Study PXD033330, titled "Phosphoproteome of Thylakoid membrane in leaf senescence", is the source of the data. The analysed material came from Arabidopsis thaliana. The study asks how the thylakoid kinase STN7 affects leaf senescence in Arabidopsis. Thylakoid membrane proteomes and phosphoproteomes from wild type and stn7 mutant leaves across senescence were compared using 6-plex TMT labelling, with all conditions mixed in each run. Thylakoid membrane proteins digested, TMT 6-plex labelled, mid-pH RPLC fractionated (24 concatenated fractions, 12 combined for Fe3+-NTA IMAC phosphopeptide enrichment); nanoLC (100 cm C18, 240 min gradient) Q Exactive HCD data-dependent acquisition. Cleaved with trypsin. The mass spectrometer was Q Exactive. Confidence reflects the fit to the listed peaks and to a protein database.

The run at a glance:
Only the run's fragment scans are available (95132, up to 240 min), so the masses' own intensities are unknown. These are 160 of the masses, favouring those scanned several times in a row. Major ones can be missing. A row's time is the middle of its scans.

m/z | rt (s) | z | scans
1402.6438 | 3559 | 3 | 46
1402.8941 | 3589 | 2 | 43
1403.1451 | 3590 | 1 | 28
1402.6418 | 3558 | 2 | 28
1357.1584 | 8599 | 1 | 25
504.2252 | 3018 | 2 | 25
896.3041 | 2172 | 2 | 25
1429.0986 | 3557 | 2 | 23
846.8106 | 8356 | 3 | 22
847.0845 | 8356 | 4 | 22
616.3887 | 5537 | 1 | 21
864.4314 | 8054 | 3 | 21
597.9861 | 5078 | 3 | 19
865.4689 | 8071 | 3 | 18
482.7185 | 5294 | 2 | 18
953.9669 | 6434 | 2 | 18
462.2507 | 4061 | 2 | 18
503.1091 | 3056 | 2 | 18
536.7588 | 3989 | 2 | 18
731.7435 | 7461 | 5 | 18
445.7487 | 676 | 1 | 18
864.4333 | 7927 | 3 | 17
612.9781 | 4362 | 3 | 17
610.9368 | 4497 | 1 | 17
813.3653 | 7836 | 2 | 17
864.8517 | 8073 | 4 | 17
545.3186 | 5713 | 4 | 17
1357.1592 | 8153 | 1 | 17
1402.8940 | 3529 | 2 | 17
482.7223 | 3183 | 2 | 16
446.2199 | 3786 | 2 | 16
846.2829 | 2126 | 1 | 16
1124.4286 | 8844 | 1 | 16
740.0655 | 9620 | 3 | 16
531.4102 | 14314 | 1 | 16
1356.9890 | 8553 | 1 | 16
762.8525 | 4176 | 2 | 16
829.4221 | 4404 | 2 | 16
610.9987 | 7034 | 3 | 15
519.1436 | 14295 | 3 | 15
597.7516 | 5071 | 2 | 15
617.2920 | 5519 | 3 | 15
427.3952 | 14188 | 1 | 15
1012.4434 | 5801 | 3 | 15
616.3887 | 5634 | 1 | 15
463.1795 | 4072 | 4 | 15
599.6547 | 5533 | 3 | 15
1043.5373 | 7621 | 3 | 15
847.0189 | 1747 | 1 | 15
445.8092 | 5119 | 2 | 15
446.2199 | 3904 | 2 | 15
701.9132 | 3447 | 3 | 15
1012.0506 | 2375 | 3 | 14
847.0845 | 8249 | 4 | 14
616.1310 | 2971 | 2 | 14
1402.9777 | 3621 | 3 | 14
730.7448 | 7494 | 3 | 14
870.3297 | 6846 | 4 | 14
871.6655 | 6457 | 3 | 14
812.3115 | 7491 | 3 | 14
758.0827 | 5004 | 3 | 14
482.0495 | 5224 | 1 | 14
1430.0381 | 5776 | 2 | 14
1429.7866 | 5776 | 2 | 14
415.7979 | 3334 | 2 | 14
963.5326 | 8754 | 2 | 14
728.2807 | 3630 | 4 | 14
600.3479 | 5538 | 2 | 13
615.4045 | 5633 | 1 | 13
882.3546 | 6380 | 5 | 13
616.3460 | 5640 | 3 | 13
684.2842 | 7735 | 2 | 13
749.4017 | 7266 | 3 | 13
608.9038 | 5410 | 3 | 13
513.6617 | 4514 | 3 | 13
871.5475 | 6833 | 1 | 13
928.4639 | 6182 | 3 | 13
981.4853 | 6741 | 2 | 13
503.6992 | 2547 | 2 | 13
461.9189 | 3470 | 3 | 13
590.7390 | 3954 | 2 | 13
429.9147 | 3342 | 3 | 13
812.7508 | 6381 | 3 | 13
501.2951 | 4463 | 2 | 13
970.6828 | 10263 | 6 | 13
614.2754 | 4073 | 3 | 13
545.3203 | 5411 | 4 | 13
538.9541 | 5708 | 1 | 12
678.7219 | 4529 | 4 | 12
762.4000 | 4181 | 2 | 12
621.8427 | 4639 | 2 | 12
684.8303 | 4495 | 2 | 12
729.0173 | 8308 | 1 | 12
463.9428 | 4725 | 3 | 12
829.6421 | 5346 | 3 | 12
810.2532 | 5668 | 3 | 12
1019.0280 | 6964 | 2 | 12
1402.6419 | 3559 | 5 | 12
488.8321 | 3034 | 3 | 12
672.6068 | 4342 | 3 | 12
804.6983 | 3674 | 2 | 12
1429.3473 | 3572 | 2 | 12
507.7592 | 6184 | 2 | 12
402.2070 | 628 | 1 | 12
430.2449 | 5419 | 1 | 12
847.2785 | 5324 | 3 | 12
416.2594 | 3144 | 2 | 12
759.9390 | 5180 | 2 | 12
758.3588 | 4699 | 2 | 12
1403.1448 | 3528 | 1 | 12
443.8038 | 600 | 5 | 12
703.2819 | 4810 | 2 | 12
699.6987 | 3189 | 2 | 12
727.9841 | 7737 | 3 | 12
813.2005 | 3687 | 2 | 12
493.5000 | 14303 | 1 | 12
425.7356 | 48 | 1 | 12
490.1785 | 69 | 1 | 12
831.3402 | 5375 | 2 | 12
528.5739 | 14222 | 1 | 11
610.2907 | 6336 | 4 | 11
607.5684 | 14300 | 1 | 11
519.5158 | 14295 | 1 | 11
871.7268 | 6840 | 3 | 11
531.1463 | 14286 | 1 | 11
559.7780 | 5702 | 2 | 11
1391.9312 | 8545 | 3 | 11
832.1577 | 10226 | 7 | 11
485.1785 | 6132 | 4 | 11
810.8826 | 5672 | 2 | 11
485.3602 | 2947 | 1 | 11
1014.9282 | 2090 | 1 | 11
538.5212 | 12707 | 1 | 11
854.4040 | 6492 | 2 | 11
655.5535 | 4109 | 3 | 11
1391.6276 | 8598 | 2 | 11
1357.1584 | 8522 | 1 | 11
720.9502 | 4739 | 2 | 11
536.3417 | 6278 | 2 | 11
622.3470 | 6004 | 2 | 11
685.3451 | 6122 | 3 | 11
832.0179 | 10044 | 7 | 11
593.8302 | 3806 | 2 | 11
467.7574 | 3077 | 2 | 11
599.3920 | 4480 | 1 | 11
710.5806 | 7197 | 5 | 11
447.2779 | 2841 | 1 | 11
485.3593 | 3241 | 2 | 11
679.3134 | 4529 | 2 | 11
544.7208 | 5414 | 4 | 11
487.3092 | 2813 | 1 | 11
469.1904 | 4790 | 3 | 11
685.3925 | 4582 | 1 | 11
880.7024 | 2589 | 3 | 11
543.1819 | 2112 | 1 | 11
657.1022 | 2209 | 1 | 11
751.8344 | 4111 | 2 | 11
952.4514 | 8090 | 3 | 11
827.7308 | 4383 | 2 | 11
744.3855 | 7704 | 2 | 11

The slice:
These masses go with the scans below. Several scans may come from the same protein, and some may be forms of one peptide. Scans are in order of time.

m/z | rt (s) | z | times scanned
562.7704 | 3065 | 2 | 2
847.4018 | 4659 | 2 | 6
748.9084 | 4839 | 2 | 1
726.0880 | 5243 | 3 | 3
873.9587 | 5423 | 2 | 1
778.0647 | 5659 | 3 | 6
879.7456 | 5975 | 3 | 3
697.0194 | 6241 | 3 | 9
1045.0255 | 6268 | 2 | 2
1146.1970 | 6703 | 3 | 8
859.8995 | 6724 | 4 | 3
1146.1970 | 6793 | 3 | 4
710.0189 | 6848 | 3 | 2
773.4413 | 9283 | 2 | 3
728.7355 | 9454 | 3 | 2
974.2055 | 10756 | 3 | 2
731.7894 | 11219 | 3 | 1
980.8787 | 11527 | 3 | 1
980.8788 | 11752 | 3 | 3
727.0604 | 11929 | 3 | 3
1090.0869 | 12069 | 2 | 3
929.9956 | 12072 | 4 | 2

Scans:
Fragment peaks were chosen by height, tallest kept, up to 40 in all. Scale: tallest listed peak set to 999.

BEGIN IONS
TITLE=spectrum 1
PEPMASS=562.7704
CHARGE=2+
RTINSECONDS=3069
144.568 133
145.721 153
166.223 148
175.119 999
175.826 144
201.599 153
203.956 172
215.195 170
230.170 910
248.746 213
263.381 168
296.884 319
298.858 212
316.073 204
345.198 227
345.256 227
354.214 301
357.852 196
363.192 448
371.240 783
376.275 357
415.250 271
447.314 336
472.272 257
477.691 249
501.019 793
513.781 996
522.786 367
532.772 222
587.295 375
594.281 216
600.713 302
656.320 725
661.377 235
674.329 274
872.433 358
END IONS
Proposed peptide: (tmt)-GQGDS(ph)PVR
Conf.: near certain, 99%
Also possible: none in contention
Assignments: 175.12: y1+, 513.78: precursor-H3PO4++, 230.17: whole tag, 371.24: y3+, 656.32: b5-H3PO4+, 587.30: b4+, 354.21: y3-NH3+, 415.25: b2+, 472.27: b3+

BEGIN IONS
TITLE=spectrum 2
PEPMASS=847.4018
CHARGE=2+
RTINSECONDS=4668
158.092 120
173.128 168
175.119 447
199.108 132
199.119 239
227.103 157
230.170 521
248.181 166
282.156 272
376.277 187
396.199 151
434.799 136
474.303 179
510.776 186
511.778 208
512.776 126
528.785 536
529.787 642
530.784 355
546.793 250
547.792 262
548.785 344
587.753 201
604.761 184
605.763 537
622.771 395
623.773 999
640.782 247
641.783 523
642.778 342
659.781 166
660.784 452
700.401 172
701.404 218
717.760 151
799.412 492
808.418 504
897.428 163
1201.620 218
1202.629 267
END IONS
Proposed peptide: (ac)-RT(ph)NPTTSNPEVSIR
Conf.: toss-up, 55%
Also possible: (ac)-RTNPTTS(ph)NPEVSIR, long shot, 15%; (ac)-RTNPTT(ph)SNPEVSIR, long shot, 10%; (ac)-RTNPT(ph)TSNPEVSIR, long shot, 5%
The doubt is over which residue is modified.
Assignments (top candidate): 175.12: y1+, 282.16: b2-H3PO4+, 199.12: b1+, 474.30: y4+, 700.40: y6+, 396.20: b3-H3PO4+, 158.09: y1-NH3+

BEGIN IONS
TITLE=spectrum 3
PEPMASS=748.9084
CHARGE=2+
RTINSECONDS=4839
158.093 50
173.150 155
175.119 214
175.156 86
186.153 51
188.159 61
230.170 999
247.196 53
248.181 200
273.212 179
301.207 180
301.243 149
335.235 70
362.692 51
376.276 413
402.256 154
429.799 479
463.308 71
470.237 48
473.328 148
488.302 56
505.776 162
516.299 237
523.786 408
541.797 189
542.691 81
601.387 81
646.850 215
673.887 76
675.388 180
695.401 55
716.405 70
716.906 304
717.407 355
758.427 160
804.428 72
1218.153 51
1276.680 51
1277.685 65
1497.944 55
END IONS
Proposed peptide: (tmt)-ATNLEM(ox)ESK(tmt)
Conf.: near certain, 99%
Also possible: none in contention
Assignments: 230.17: whole tag, 376.28: y1+, 717.41: precursor-CH4SO++ isotope, 716.91: precursor-CH4SO++, 516.30: b3+, 301.21: b1+, 675.39: y4-CH4SO+, 273.21: a1+, 758.43: b5+, 402.26: b2+, 804.43: y5-CH4SO+, 463.31: y2+, 488.30: a3+

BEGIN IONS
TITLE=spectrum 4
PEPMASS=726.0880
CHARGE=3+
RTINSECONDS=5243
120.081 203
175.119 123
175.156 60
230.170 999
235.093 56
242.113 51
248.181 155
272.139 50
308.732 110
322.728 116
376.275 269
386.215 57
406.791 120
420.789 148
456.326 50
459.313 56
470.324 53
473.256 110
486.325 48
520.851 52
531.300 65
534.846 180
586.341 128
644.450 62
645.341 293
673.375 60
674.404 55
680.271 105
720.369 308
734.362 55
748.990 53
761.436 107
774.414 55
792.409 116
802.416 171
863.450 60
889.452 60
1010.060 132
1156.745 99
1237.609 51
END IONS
Proposed peptide: (tmt)-GK(tmt)PVVEAK(tmt)PSSSSSE
Conf.: very likely, 90%
Also possible: none in contention
Assignments: 230.17: whole tag, 534.85: b6++, 420.79: b4++, 322.73: b2++, 680.27: y7+, 644.45: b2+, 235.09: y2+, 470.32: b5++, 748.99: b8++, 1237.61: y10+

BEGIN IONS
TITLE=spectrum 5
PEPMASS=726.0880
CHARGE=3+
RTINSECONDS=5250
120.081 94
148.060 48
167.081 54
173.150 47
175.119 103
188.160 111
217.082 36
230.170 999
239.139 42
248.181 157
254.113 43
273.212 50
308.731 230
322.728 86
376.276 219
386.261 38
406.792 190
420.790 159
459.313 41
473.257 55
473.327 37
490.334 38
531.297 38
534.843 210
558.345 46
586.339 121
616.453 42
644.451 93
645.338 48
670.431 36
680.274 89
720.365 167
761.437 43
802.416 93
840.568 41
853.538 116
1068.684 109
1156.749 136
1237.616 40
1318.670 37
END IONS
The same precursor as scan 4 and at about the same time. The peaks in common include scan 4's b2+, b2++, b4++, b6++, y7+ and y10+.
Proposed peptide: (tmt)-GK(tmt)PVVEAK(tmt)PSSSSSE
Conf.: very likely, 90%
Also possible: none in contention
Assignments: 230.17: whole tag, 534.84: b6++, 420.79: b4++, 853.54: int. PVVEAK(tmt), 1068.68: b6+, 644.45: b2+, 680.27: y7+, 322.73: b2++, 148.06: y1+, 558.35: int. EAK(tmt), 616.45: a2+, 840.57: b4+, 1237.62: y10+, 1318.67: y11-H2O+, 217.08: y2-H2O+

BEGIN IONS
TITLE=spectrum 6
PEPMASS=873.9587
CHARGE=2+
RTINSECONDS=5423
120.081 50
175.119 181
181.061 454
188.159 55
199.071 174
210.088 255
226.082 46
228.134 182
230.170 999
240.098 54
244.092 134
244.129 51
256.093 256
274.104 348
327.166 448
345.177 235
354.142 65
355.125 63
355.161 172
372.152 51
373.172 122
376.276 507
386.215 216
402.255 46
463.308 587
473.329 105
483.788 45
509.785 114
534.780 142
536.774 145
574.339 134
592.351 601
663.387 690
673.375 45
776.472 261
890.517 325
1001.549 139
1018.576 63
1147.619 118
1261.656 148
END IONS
Proposed peptide: ESGVINEQNLAESK(tmt)
Conf.: near certain, 98%
Also possible: none in contention
Assignments: 230.17: whole tag, 663.39: y4+, 592.35: y3+, 463.31: y2+, 376.28: y1+, 274.10: b3+, 890.52: y6+, 776.47: y5+, 256.09: b3-H2O+, 345.18: a4+, 228.13: int. IN, 199.07: b2-H2O+, 355.16: b4-H2O+, 1261.66: y9+, 1001.55: y7-NH3+, 244.09: int. NE, 574.34: y3-H2O+, 373.17: b4+, 1147.62: y8+, 509.79: y7++, 354.14: int. NEQ-H2O, 1018.58: y7+, 372.15: int. NEQ, 244.13: int. SGV, 226.08: int. NE-H2O

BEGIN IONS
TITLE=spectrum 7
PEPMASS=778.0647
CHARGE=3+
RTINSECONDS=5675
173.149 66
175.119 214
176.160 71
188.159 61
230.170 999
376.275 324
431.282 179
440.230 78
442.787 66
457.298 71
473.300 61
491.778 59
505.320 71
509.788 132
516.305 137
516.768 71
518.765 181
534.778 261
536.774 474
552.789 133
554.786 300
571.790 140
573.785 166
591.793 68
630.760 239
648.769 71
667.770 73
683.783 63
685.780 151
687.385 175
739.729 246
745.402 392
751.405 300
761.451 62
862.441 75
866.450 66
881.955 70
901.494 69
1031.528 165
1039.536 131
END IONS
Proposed peptide: (tmt)-SRS(ph)FGDVNEIGAREEK(tmt)
Conf.: very likely, 85%
Also possible: (tmt)-S(ph)RSFGDVNEIGAREEK(tmt), long shot, 5%
The doubt is over which residue is modified.
Assignments (top candidate): 230.17: whole tag, 745.40: precursor-H3PO4+++, 376.28: y1+, 687.39: y10++, 516.31: y7++, 505.32: y2+, 901.49: y6-NH3+, 473.30: b2+

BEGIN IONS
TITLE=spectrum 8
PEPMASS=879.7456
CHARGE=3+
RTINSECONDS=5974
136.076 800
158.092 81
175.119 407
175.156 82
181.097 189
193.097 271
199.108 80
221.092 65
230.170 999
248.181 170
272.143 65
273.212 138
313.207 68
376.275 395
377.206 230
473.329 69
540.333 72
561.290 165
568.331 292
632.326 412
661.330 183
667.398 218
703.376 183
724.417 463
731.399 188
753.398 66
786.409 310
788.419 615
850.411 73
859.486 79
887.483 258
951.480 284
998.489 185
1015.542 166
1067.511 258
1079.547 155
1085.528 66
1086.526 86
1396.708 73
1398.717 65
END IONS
Proposed peptide: (tmt)-M(ox)PSAVGYQPTLS(ph)TEM(ox)GTLQER
Conf.: toss-up, 50%
Also possible: (tmt)-M(ox)PSAVGYQPTLST(ph)EM(ox)GTLQER, long shot, 35%; (tmt)-M(ox)PSAVGYQPT(ph)LSTEM(ox)GTLQER, long shot, 15%
The doubt is over which residue is modified.
Assignments (top candidate): 230.17: whole tag, 136.08: Imm-Y, 788.42: b6+, 724.42: b6-CH4SO+, 632.33: b4+, 175.12: y1+, 786.41: y7-CH4SO+, 568.33: b4-CH4SO+, 951.48: b7+, 887.48: b7-CH4SO+, 377.21: b1+, 667.40: b5-CH4SO+, 731.40: b5+, 703.38: y6+, 1015.54: b8-CH4SO+, 561.29: b3+, 1079.55: b8+, 158.09: y1-NH3+, 850.41: y7+

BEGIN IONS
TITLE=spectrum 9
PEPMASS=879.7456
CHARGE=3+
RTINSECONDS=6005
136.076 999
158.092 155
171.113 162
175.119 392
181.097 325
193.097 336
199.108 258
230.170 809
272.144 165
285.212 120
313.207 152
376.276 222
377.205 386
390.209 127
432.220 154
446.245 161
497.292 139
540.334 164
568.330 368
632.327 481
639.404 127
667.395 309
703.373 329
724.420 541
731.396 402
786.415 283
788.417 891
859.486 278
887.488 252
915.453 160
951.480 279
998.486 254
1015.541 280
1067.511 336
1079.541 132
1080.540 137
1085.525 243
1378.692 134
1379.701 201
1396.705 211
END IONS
Proposed peptide: (tmt)-M(ox)PSAVGYQPTLS(ph)TEM(ox)GTLQER
Conf.: toss-up, 40%
Also possible: (tmt)-M(ox)PSAVGYQPTLST(ph)EM(ox)GTLQER, long shot, 35%; (tmt)-M(ox)PSAVGYQPT(ph)LSTEM(ox)GTLQER, long shot, 10%
The doubt is over which residue is modified.
Assignments (top candidate): 136.08: Imm-Y, 788.42: b6+, 230.17: whole tag, 724.42: b6-CH4SO+, 632.33: b4+, 731.40: b5+, 175.12: y1+, 377.21: b1+, 568.33: b4-CH4SO+, 703.37: y6+, 667.40: b5-CH4SO+, 786.42: y7-CH4SO+, 1015.54: b8-CH4SO+, 951.48: b7+, 887.49: b7-CH4SO+, 915.45: y8-CH4SO+, 158.09: y1-NH3+, 432.22: y3+, 497.29: b3-CH4SO+, 1080.54: b8+ isotope, 1079.54: b8+

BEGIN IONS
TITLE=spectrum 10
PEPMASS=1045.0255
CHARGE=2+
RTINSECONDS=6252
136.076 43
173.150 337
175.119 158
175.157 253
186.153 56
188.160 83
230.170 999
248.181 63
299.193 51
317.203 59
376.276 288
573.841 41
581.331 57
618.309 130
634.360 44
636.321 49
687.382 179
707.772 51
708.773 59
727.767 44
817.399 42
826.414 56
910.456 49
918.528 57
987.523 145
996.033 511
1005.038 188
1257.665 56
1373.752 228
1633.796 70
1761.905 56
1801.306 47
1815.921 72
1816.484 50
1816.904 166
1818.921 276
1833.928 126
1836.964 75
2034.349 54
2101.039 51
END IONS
Proposed peptide: (tmt)-S(ph)FGDVNEIGAREEK(tmt)
Conf.: very likely, 90%
Also possible: none in contention
Assignments: 230.17: whole tag, 996.03: precursor-H3PO4++, 376.28: y1+, 1373.75: y10+, 687.38: y10++, 618.31: b4-H3PO4+, 918.53: y6+, 1257.67: y9-NH3+, 634.36: y3+

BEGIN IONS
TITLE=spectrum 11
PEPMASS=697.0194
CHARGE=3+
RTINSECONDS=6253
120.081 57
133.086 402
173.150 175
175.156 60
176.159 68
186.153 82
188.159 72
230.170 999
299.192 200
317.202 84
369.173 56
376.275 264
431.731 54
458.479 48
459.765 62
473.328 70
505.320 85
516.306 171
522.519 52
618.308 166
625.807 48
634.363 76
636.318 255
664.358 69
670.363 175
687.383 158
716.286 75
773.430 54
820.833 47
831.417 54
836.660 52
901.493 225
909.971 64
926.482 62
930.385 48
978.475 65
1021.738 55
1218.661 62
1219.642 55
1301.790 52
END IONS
Same neutral mass as scan 10, at another charge and at about the same time. The peaks in common include that scan's y1+, y3+ and y10++.
Proposed peptide: (tmt)-S(ph)FGDVNEIGAREEK(tmt)
Conf.: near certain, 99%
Also possible: none in contention
Assignments: 230.17: whole tag, 376.28: y1+, 901.49: y6-NH3+, 516.31: y7++, 618.31: b4-H3PO4+, 687.38: y10++, 505.32: y2+, 634.36: y3+, 716.29: b4+, 664.36: precursor-H3PO4+++, 459.77: y6++, 120.08: Imm-F, 369.17: a1+, 831.42: b6-H3PO4+, 773.43: y4-NH3+

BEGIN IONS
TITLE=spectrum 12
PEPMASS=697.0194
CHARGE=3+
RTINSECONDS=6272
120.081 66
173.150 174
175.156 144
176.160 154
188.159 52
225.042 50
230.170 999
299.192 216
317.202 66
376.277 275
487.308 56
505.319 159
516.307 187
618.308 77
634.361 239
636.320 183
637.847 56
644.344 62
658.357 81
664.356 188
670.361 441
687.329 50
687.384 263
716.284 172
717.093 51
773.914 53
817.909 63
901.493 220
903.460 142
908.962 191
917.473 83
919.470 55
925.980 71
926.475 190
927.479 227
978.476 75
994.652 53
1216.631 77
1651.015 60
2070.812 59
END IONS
Same precursor as scan 11 and at about the same time. Recurring here: scan 11's b4+, y1+, y2+, y3+, y7++ and y10++.
Proposed peptide: (tmt)-S(ph)FGDVNEIGAREEK(tmt)
Conf.: very likely, 90%
Also possible: none in contention
Assignments: 230.17: whole tag, 376.28: y1+, 687.38: y10++, 634.36: y3+, 901.49: y6-NH3+, 664.36: precursor-H3PO4+++, 516.31: y7++, 716.28: b4+, 505.32: y2+, 618.31: b4-H3PO4+, 120.08: Imm-F, 637.85: y9++, 487.31: y2-H2O+

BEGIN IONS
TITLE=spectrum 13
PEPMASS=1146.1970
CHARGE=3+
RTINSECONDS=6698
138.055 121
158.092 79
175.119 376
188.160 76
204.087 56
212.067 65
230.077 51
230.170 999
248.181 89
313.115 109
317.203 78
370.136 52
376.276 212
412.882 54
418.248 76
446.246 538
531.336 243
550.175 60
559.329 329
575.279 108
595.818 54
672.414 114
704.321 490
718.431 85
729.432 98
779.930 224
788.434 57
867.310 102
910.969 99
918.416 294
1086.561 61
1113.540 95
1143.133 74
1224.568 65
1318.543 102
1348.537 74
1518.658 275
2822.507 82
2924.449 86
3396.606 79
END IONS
Proposed peptide: (tmt)-SEIIGNQDK(tmt)DFDSISS(ph)EDVDEAEAER
Conf.: toss-up, 50%
Also possible: (tmt)-SEIIGNQDK(tmt)DFDSIS(ph)SEDVDEAEAER, toss-up, 40%; (tmt)-SEIIGNQDK(tmt)DFDS(ph)ISSEDVDEAEAER, long shot, 5%
The doubt is over which residue is modified.
Assignments (top candidate): 230.17: whole tag, 446.25: b2+, 704.32: y6+, 175.12: y1+, 559.33: b3+, 918.42: y8+, 1518.66: y14-H3PO4+, 531.34: a3+, 779.93: b10++, 672.41: b4+, 575.28: y5+, 1318.54: y12-H3PO4+, 910.97: b12++, 729.43: b5+, 1113.54: precursor-H3PO4+++, 158.09: y1-NH3+, 317.20: b1+, 418.25: a2+, 1086.56: b8+

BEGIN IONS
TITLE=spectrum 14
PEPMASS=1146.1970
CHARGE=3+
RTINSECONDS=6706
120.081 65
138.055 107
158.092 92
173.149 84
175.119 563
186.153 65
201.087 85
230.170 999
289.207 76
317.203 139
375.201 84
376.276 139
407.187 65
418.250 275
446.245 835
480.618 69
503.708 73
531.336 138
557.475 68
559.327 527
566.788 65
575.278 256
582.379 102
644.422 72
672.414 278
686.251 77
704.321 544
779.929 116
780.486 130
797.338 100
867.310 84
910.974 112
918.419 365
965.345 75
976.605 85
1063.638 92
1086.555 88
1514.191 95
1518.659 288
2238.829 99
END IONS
Proposed peptide: (tmt)-SEIIGNQDK(tmt)DFDSISS(ph)EDVDEAEAER
Conf.: toss-up, 40%
Also possible: (tmt)-SEIIGNQDK(tmt)DFDSIS(ph)SEDVDEAEAER, long shot, 35%; (tmt)-SEIIGNQDK(tmt)DFDS(ph)ISSEDVDEAEAER, long shot, 15%
The doubt is over which residue is modified.
Assignments (top candidate): 230.17: whole tag, 446.25: b2+, 175.12: y1+, 704.32: y6+, 559.33: b3+, 918.42: y8+, 1518.66: y14-H3PO4+, 672.41: b4+, 418.25: a2+, 575.28: y5+, 317.20: b1+, 531.34: a3+, 779.93: b10++, 910.97: b12++, 158.09: y1-NH3+, 1086.56: b8+, 201.09: int. EA, 375.20: y3+, 289.21: a1+, 644.42: a4+, 120.08: Imm-F

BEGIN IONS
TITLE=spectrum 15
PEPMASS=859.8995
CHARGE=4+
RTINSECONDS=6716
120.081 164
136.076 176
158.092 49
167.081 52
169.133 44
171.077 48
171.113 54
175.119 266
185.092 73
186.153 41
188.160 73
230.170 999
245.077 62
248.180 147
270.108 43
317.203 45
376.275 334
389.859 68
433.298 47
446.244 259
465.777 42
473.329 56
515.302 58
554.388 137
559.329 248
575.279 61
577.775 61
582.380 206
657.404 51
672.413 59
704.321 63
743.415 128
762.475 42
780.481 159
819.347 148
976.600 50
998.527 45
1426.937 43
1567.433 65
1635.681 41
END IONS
Proposed peptide: (tmt)-SEIIGNQDK(tmt)DFDSISS(ph)EDVDEAEAER
Conf.: long shot, 30%
Also possible: (tmt)-SEIIGNQDK(tmt)DFDSIS(ph)SEDVDEAEAER, long shot, 30%; (tmt)-SEIIGNQDK(tmt)DFDS(ph)ISSEDVDEAEAER, long shot, 30%
The doubt is over which residue is modified.
Assignments (top candidate): 230.17: whole tag, 175.12: y1+, 446.24: b2+, 559.33: b3+, 120.08: Imm-F, 819.35: y7+, 704.32: y6+, 575.28: y5+, 672.41: b4+, 158.09: y1-NH3+, 317.20: b1+

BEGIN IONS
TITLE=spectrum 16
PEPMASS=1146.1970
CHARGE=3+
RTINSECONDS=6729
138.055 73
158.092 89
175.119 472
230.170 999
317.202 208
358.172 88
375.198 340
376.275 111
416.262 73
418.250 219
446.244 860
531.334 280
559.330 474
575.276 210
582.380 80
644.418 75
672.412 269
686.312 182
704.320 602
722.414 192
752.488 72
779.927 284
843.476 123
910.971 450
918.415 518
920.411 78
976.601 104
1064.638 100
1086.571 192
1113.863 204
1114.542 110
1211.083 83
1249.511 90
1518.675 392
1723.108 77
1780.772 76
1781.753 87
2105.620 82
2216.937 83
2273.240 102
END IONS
Proposed peptide: (tmt)-SEIIGNQDK(tmt)DFDSIS(ph)SEDVDEAEAER
Conf.: likely, 75%
Also possible: (tmt)-SEIIGNQDK(tmt)DFDS(ph)ISSEDVDEAEAER, long shot, 15%; (tmt)-SEIIGNQDK(tmt)DFDSISS(ph)EDVDEAEAER, long shot, 10%
The doubt is over which residue is modified.
Assignments (top candidate): 230.17: whole tag, 446.24: b2+, 704.32: y6+, 918.42: y8+, 559.33: b3+, 175.12: y1+, 910.97: b12++, 375.20: y3+, 779.93: b10++, 531.33: a3+, 672.41: b4+, 418.25: a2+, 575.28: y5+, 317.20: b1+, 722.41: b9++, 1086.57: b8+, 686.31: y6-H2O+, 843.48: b6+, 1249.51: y11+, 158.09: y1-NH3+, 358.17: y3-NH3+, 1211.08: b18-H3PO4++, 644.42: a4+

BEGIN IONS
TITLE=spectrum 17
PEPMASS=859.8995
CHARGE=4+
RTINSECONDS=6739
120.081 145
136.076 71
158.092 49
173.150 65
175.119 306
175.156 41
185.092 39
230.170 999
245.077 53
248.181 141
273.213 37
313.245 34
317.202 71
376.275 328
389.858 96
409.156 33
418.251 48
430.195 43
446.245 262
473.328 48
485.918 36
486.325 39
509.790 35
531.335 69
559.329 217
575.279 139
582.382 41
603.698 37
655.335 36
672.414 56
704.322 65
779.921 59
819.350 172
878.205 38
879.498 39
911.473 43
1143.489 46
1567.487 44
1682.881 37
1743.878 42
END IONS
Proposed peptide: (tmt)-SEIIGNQDK(tmt)DFDSISS(ph)EDVDEAEAER
Conf.: long shot, 30%
Also possible: (tmt)-SEIIGNQDK(tmt)DFDSIS(ph)SEDVDEAEAER, long shot, 30%; (tmt)-SEIIGNQDK(tmt)DFDS(ph)ISSEDVDEAEAER, long shot, 25%
The doubt is over which residue is modified.
Assignments (top candidate): 230.17: whole tag, 175.12: y1+, 446.25: b2+, 559.33: b3+, 819.35: y7+, 120.08: Imm-F, 575.28: y5+, 317.20: b1+, 531.34: a3+, 704.32: y6+, 779.92: b10++, 672.41: b4+, 158.09: y1-NH3+, 418.25: a2+

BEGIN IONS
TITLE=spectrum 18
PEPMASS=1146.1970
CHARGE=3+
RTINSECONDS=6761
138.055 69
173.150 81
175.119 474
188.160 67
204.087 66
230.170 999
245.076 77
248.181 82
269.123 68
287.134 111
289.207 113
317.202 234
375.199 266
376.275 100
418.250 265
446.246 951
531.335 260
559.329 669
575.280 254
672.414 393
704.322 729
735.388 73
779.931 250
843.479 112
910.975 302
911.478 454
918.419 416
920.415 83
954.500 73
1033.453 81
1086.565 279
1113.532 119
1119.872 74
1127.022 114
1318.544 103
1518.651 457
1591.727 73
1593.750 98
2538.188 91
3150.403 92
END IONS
Proposed peptide: (tmt)-SEIIGNQDK(tmt)DFDSISS(ph)EDVDEAEAER
Conf.: toss-up, 55%
Also possible: (tmt)-SEIIGNQDK(tmt)DFDSIS(ph)SEDVDEAEAER, toss-up, 40%
The doubt is over which residue is modified.
Assignments (top candidate): 230.17: whole tag, 446.25: b2+, 704.32: y6+, 559.33: b3+, 175.12: y1+, 1518.65: y14-H3PO4+, 911.48: b12++ isotope, 918.42: y8+, 672.41: b4+, 910.98: b12++, 1086.57: b8+, 375.20: y3+, 418.25: a2+, 531.34: a3+, 575.28: y5+, 779.93: b10++, 317.20: b1+, 1113.53: precursor-H3PO4+++, 1127.02: y18-H3PO4++, 289.21: a1+, 843.48: b6+, 287.13: y2-NH3+, 1318.54: y12-H3PO4+, 1033.45: y9+, 245.08: int. ED, 954.50: b13++, 735.39: int. DK(tmt)DF

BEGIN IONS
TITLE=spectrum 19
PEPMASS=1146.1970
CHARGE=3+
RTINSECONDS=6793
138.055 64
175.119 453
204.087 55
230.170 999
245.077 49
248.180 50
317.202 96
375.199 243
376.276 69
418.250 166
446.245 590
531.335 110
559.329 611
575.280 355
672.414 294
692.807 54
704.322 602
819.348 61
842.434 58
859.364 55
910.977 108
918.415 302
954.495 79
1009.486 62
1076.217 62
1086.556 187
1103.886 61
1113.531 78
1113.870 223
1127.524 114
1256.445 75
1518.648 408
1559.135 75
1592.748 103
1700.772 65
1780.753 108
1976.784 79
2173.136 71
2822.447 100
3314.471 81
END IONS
Proposed peptide: (tmt)-SEIIGNQDK(tmt)DFDSISS(ph)EDVDEAEAER
Conf.: toss-up, 60%
Also possible: (tmt)-SEIIGNQDK(tmt)DFDSIS(ph)SEDVDEAEAER, long shot, 35%
The doubt is over which residue is modified.
Assignments (top candidate): 230.17: whole tag, 559.33: b3+, 704.32: y6+, 446.25: b2+, 175.12: y1+, 1518.65: y14-H3PO4+, 575.28: y5+, 918.42: y8+, 672.41: b4+, 375.20: y3+, 1113.87: precursor-H3PO4+++ isotope, 1086.56: b8+, 418.25: a2+, 531.34: a3+, 1780.75: y16-H3PO4+, 910.98: b12++, 317.20: b1+, 954.50: b13++, 1113.53: precursor-H3PO4+++, 819.35: y7+, 245.08: int. ED

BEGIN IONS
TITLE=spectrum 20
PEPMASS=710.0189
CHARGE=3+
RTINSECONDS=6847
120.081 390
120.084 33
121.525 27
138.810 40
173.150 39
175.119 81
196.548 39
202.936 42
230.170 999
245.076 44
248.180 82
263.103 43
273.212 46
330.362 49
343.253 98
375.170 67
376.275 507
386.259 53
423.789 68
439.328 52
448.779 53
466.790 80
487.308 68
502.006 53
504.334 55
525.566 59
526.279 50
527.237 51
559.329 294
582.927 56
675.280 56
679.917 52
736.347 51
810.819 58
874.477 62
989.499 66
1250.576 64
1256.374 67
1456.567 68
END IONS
Proposed peptide: (tmt)-LSELSDDEDFDEQK(tmt)
Conf.: very likely, 90%
Also possible: none in contention
Assignments: 230.17: whole tag, 376.28: y1+, 120.08: Imm-F, 559.33: b3+, 343.25: b1+, 487.31: y2-NH3+, 989.50: b7+, 874.48: b6+, 504.33: y2+

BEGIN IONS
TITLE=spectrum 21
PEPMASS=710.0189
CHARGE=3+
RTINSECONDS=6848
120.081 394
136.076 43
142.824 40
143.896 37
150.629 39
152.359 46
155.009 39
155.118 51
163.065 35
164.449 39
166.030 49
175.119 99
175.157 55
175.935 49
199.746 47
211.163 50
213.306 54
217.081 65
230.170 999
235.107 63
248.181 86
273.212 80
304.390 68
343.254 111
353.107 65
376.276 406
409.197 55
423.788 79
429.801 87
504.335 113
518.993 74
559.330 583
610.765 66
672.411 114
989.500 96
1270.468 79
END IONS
Same precursor as scan 20 and at about the same time. The peaks in common include scan 20's b1+, b3+, b7+, y1+ and y2+.
Proposed peptide: (tmt)-LSELSDDEDFDEQK(tmt)
Conf.: very likely, 90%
Also possible: none in contention
Assignments: 230.17: whole tag, 559.33: b3+, 376.28: y1+, 120.08: Imm-F, 672.41: b4+, 504.34: y2+, 343.25: b1+, 989.50: b7+, 217.08: int. SE

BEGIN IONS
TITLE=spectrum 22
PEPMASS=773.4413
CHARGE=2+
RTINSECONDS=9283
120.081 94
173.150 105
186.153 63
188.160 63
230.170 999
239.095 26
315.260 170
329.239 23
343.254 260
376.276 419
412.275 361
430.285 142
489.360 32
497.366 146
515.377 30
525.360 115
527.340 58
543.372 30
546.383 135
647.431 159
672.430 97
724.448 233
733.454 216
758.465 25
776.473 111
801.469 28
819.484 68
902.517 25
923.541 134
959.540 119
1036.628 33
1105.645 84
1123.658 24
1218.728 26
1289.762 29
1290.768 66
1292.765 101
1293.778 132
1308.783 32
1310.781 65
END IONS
Proposed peptide: (tmt)-LS(ph)IFETGIK(tmt)
Conf.: near certain, 99%
Also possible: none in contention
Assignments: 230.17: whole tag, 376.28: y1+, 412.28: b2-H3PO4+, 343.25: b1+, 724.45: precursor-H3PO4++, 315.26: a1+, 647.43: y4+, 546.38: y3+, 923.54: y6+, 959.54: b7-H3PO4+, 525.36: b3-H3PO4+, 776.47: y5+, 672.43: b4-H3PO4+, 120.08: Imm-F, 1105.65: y8-H3PO4+, 1036.63: y7+, 489.36: y2+, 801.47: b5-H3PO4+, 902.52: b6-H3PO4+, 758.47: y5-H2O+

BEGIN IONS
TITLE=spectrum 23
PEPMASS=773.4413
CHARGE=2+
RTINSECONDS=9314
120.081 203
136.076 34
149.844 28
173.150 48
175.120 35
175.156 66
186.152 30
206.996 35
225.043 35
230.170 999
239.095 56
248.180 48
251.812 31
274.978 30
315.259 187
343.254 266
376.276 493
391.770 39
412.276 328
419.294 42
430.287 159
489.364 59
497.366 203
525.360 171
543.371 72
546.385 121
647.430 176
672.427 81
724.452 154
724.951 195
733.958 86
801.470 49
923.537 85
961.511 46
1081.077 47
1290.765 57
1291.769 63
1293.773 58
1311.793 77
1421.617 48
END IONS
Same precursor as scan 22. The peaks in common include that scan's b1+, y1+, y2+, y3+, y4+ and y6+.
Proposed peptide: (tmt)-LS(ph)IFETGIK(tmt)
Conf.: near certain, 99%
Also possible: none in contention
Assignments: 230.17: whole tag, 376.28: y1+, 412.28: b2-H3PO4+, 343.25: b1+, 120.08: Imm-F, 724.95: precursor-H3PO4++ isotope, 315.26: a1+, 647.43: y4+, 525.36: b3-H3PO4+, 724.45: precursor-H3PO4++, 546.39: y3+, 923.54: y6+, 672.43: b4-H3PO4+, 489.36: y2+, 801.47: b5-H3PO4+

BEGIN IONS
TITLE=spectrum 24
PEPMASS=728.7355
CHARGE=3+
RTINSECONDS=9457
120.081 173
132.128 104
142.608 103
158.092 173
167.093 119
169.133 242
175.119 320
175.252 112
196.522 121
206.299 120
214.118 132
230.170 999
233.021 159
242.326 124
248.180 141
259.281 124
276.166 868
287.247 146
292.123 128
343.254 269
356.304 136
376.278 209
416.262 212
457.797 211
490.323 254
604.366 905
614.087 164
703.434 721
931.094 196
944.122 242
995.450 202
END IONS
Proposed peptide: (tmt)-IFNVLGEPVDNLGPVDTR
Conf.: very likely, 90%
Also possible: none in contention
Assignments: 230.17: whole tag, 604.37: b3+, 276.17: y2+, 703.43: b4+, 175.12: y1+, 343.25: b1+, 490.32: b2+, 120.08: Imm-F, 158.09: y1-NH3+, 214.12: int. NV

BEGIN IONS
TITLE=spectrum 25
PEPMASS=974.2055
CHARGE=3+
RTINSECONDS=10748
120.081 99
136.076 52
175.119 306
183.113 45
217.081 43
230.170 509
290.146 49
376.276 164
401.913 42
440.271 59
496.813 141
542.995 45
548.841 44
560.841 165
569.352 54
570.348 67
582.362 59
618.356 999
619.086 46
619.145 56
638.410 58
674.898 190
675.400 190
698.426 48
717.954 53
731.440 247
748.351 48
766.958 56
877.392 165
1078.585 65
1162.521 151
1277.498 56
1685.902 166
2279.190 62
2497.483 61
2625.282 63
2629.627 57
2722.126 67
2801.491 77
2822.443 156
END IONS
Proposed peptide: (tmt)-YK(tmt)ELQDIIAILGLDELSEEDR
Conf.: near certain, 99%
Also possible: none in contention
Assignments: 618.36: b6++, 230.17: whole tag, 175.12: y1+, 731.44: b8++, 675.40: b7++ isotope, 674.90: b7++, 1685.90: y15+, 560.84: b5++, 877.39: y7+, 1162.52: y10+, 496.81: b4++, 440.27: b3++, 766.96: b9++, 136.08: Imm-Y, 290.15: y2+, 748.35: y6+, 217.08: int. SE

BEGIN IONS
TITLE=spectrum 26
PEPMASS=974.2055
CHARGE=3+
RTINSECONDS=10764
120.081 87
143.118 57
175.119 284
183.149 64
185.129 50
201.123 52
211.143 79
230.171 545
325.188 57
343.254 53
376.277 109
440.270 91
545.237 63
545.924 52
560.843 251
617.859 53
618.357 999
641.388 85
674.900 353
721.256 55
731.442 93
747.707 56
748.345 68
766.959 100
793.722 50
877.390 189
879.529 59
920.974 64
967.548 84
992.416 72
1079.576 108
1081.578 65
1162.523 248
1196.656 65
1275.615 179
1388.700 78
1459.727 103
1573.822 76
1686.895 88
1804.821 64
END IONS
Same precursor as scan 25 and at about the same time. The peaks in common include that scan's b6++, b7++, b8++, b9++, y1+, y6+, y7+ and y10+.
Proposed peptide: (tmt)-YK(tmt)ELQDIIAILGLDELSEEDR
Conf.: near certain, 99%
Also possible: none in contention
Assignments: 618.36: b6++, 230.17: whole tag, 674.90: b7++, 175.12: y1+, 560.84: b5++, 1162.52: y10+, 877.39: y7+, 1275.62: y11+, 1459.73: y13+, 766.96: b9++, 731.44: b8++, 440.27: b3++, 1388.70: y12+, 992.42: y8+, 748.35: y6+, 879.53: b3+, 201.12: int. LS, 185.13: int. IA

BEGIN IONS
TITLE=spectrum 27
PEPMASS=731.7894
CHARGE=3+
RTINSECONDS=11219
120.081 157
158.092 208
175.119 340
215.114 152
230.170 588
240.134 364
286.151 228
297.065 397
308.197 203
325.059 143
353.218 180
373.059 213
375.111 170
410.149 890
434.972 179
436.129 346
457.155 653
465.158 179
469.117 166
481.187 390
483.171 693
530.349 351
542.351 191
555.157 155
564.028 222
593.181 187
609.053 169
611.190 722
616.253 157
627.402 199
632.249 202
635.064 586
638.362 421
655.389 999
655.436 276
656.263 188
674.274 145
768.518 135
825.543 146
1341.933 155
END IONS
Proposed peptide: (tmt)-IAQIIGPVLDVAFPPGK(tmt)
Conf.: very likely, 90%
Also possible: none in contention
Assignments: 230.17: whole tag, 530.35: y3+, 655.44: b4+, 627.40: y4+, 542.35: b3+, 120.08: Imm-F, 825.54: b6+, 768.52: b5+

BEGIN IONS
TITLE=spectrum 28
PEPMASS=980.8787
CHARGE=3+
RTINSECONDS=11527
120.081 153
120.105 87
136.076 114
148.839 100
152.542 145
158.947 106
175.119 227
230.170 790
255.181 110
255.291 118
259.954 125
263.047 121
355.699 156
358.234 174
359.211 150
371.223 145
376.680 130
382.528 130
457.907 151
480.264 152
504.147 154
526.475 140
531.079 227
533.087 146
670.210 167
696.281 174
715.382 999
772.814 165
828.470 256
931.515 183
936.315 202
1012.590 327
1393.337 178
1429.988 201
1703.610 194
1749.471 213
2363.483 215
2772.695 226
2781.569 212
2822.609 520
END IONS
Proposed peptide: (tmt)-ELQDIIAILGLDELSEEDRLTVAR
Conf.: very likely, 90%
Also possible: none in contention
Assignments: 715.38: b4+, 230.17: whole tag, 1012.59: b7+, 828.47: b5+, 175.12: y1+, 358.23: y6++, 480.26: y8++, 359.21: b1+

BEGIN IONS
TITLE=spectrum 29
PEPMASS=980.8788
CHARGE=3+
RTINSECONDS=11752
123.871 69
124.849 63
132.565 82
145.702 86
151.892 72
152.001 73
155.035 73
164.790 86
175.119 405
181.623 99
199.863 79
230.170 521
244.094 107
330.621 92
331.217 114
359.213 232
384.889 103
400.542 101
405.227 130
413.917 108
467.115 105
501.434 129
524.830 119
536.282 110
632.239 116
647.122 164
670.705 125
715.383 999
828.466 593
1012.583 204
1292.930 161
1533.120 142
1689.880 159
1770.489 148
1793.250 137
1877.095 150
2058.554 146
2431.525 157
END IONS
Same precursor as scan 28, but 4 min later. Recurring here: scan 28's b1+, b4+, b5+, b7+ and y1+.
Proposed peptide: (tmt)-ELQDIIAILGLDELSEEDRLTVAR
Conf.: toss-up, 60%
Also possible: none in contention
Assignments: 715.38: b4+, 828.47: b5+, 230.17: whole tag, 175.12: y1+, 359.21: b1+, 1012.58: b7+, 331.22: a1+, 244.09: int. QD

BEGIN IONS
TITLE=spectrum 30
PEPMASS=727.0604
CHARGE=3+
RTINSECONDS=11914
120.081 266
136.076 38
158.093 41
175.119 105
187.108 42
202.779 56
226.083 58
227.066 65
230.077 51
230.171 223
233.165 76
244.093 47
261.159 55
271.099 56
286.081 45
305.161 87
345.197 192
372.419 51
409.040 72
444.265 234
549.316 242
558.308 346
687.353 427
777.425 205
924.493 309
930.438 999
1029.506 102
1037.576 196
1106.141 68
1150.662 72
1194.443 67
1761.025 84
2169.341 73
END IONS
Proposed peptide: (tmt)-DVNEQDVLLFIDNIFR
Conf.: near certain, 99%
Also possible: none in contention
Assignments: 930.44: b6+, 687.35: b4+, 558.31: b3+, 924.49: y7+, 120.08: Imm-F, 549.32: y4+, 444.27: b2+, 230.17: whole tag, 777.43: y6+, 1037.58: y8+, 345.20: b1+, 175.12: y1+, 1029.51: b7+, 305.16: y2-NH3+, 233.17: int. LF-CO, 1150.66: y9+, 226.08: int. NE-H2O, 261.16: int. LF, 230.08: int. DN, 244.09: int. NE, 158.09: y1-NH3+

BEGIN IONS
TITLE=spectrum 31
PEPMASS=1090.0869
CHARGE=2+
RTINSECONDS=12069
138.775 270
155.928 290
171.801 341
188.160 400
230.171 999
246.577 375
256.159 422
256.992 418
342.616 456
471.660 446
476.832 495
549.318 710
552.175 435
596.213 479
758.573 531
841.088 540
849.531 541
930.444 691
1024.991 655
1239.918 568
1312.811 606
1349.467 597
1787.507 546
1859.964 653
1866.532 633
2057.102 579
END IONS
Proposed peptide: (tmt)-DVNEQDVLLFIDNIFR
Conf.: toss-up, 60%
Also possible: none in contention
Assignments: 230.17: whole tag, 549.32: y4+, 930.44: b6+

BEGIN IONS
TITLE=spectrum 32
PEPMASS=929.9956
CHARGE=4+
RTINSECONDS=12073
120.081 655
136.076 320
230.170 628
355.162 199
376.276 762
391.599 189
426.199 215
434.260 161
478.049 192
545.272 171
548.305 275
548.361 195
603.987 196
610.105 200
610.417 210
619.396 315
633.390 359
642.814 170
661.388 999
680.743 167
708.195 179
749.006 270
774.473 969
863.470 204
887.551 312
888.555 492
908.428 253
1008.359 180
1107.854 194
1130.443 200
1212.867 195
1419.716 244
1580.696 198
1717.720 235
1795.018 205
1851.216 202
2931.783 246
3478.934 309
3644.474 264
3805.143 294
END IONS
Proposed peptide: (tmt)-GFNLILSGEFDSLPEQAFYLVGNIDEATAK(tmt)
Conf.: very likely, 90%
Also possible: none in contention
Assignments: 661.39: b4+, 774.47: b5+, 376.28: y1+, 120.08: Imm-F, 230.17: whole tag, 633.39: a4+, 136.08: Imm-Y, 619.40: y4+, 887.55: b6+, 548.31: b3+, 426.20: int. PEQA, 863.47: y6+, 355.16: int. PEQ, 548.36: y3+, 434.26: b2+

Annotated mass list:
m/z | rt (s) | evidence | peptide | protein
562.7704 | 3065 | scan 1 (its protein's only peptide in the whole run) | (tmt)-GQGDS(ph)PVR | T13M11.5 (rests on one peptide)
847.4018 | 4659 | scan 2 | (ac)-RT(ph)NPTTSNPEVSIR (site uncertain) | atpB
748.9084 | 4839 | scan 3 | (tmt)-ATNLEM(ox)ESK(tmt) | atpB
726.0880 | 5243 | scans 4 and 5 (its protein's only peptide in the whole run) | (tmt)-GK(tmt)PVVEAK(tmt)PSSSSSE | Uncharacterized protein (A0A178W2X9) (rests on one peptide)
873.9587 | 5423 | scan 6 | ESGVINEQNLAESK(tmt) | atpB
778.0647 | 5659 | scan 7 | (tmt)-SRS(ph)FGDVNEIGAREEK(tmt) (site uncertain) | At4g32285
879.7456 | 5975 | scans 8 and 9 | (tmt)-M(ox)PSAVGYQPTLS(ph)TEM(ox)GTLQER (site uncertain) | atpB
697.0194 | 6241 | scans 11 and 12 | (tmt)-S(ph)FGDVNEIGAREEK(tmt) | At4g32285
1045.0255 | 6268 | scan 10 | (tmt)-S(ph)FGDVNEIGAREEK(tmt) | At4g32285
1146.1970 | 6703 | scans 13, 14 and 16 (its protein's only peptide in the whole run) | (tmt)-SEIIGNQDK(tmt)DFDSIS(ph)SEDVDEAEAER (site uncertain) | PDV2 (rests on one peptide)
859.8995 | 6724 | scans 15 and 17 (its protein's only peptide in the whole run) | (tmt)-SEIIGNQDK(tmt)DFDSISS(ph)EDVDEAEAER (site uncertain) | PDV2 (rests on one peptide)
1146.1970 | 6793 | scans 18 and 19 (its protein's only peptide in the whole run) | (tmt)-SEIIGNQDK(tmt)DFDSISS(ph)EDVDEAEAER (site uncertain) | PDV2 (rests on one peptide)
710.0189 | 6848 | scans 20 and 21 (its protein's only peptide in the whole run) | (tmt)-LSELSDDEDFDEQK(tmt) | PTAC10 (rests on one peptide)
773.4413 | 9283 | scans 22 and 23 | (tmt)-LS(ph)IFETGIK(tmt) | atpB
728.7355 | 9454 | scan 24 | (tmt)-IFNVLGEPVDNLGPVDTR | atpB
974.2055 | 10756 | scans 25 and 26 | (tmt)-YK(tmt)ELQDIIAILGLDELSEEDR | atpB
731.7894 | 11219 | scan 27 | (tmt)-IAQIIGPVLDVAFPPGK(tmt) | atpB
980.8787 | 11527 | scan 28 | (tmt)-ELQDIIAILGLDELSEEDRLTVAR | atpB
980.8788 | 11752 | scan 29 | (tmt)-ELQDIIAILGLDELSEEDRLTVAR (uncertain) | atpB, if the peptide is right
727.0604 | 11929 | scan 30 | (tmt)-DVNEQDVLLFIDNIFR | atpB
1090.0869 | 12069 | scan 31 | (tmt)-DVNEQDVLLFIDNIFR (uncertain) | atpB, if the peptide is right
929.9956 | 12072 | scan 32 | (tmt)-GFNLILSGEFDSLPEQAFYLVGNIDEATAK(tmt) | atpB

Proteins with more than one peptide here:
- Scans 2, 3, 6, 8, 9, 22, 23, 24, 25, 26, 27, 28, 30 and 32: 11 peptides of ATP synthase subunit beta, chloroplastic (atpB, P19366). These scans cover residues 2-15, 23-39, 110-127, 146-154, 218-231, 262-277, 292-312, 398-423 and 457-495 of its 498 residues. Scans 29 and 31 may belong here too.
- Scans 7, 10, 11 and 12: 2 peptides of Probable clathrin assembly protein At4g32285 (At4g32285, Q8S9J8). These scans cover residues 205-220 of its 635 residues.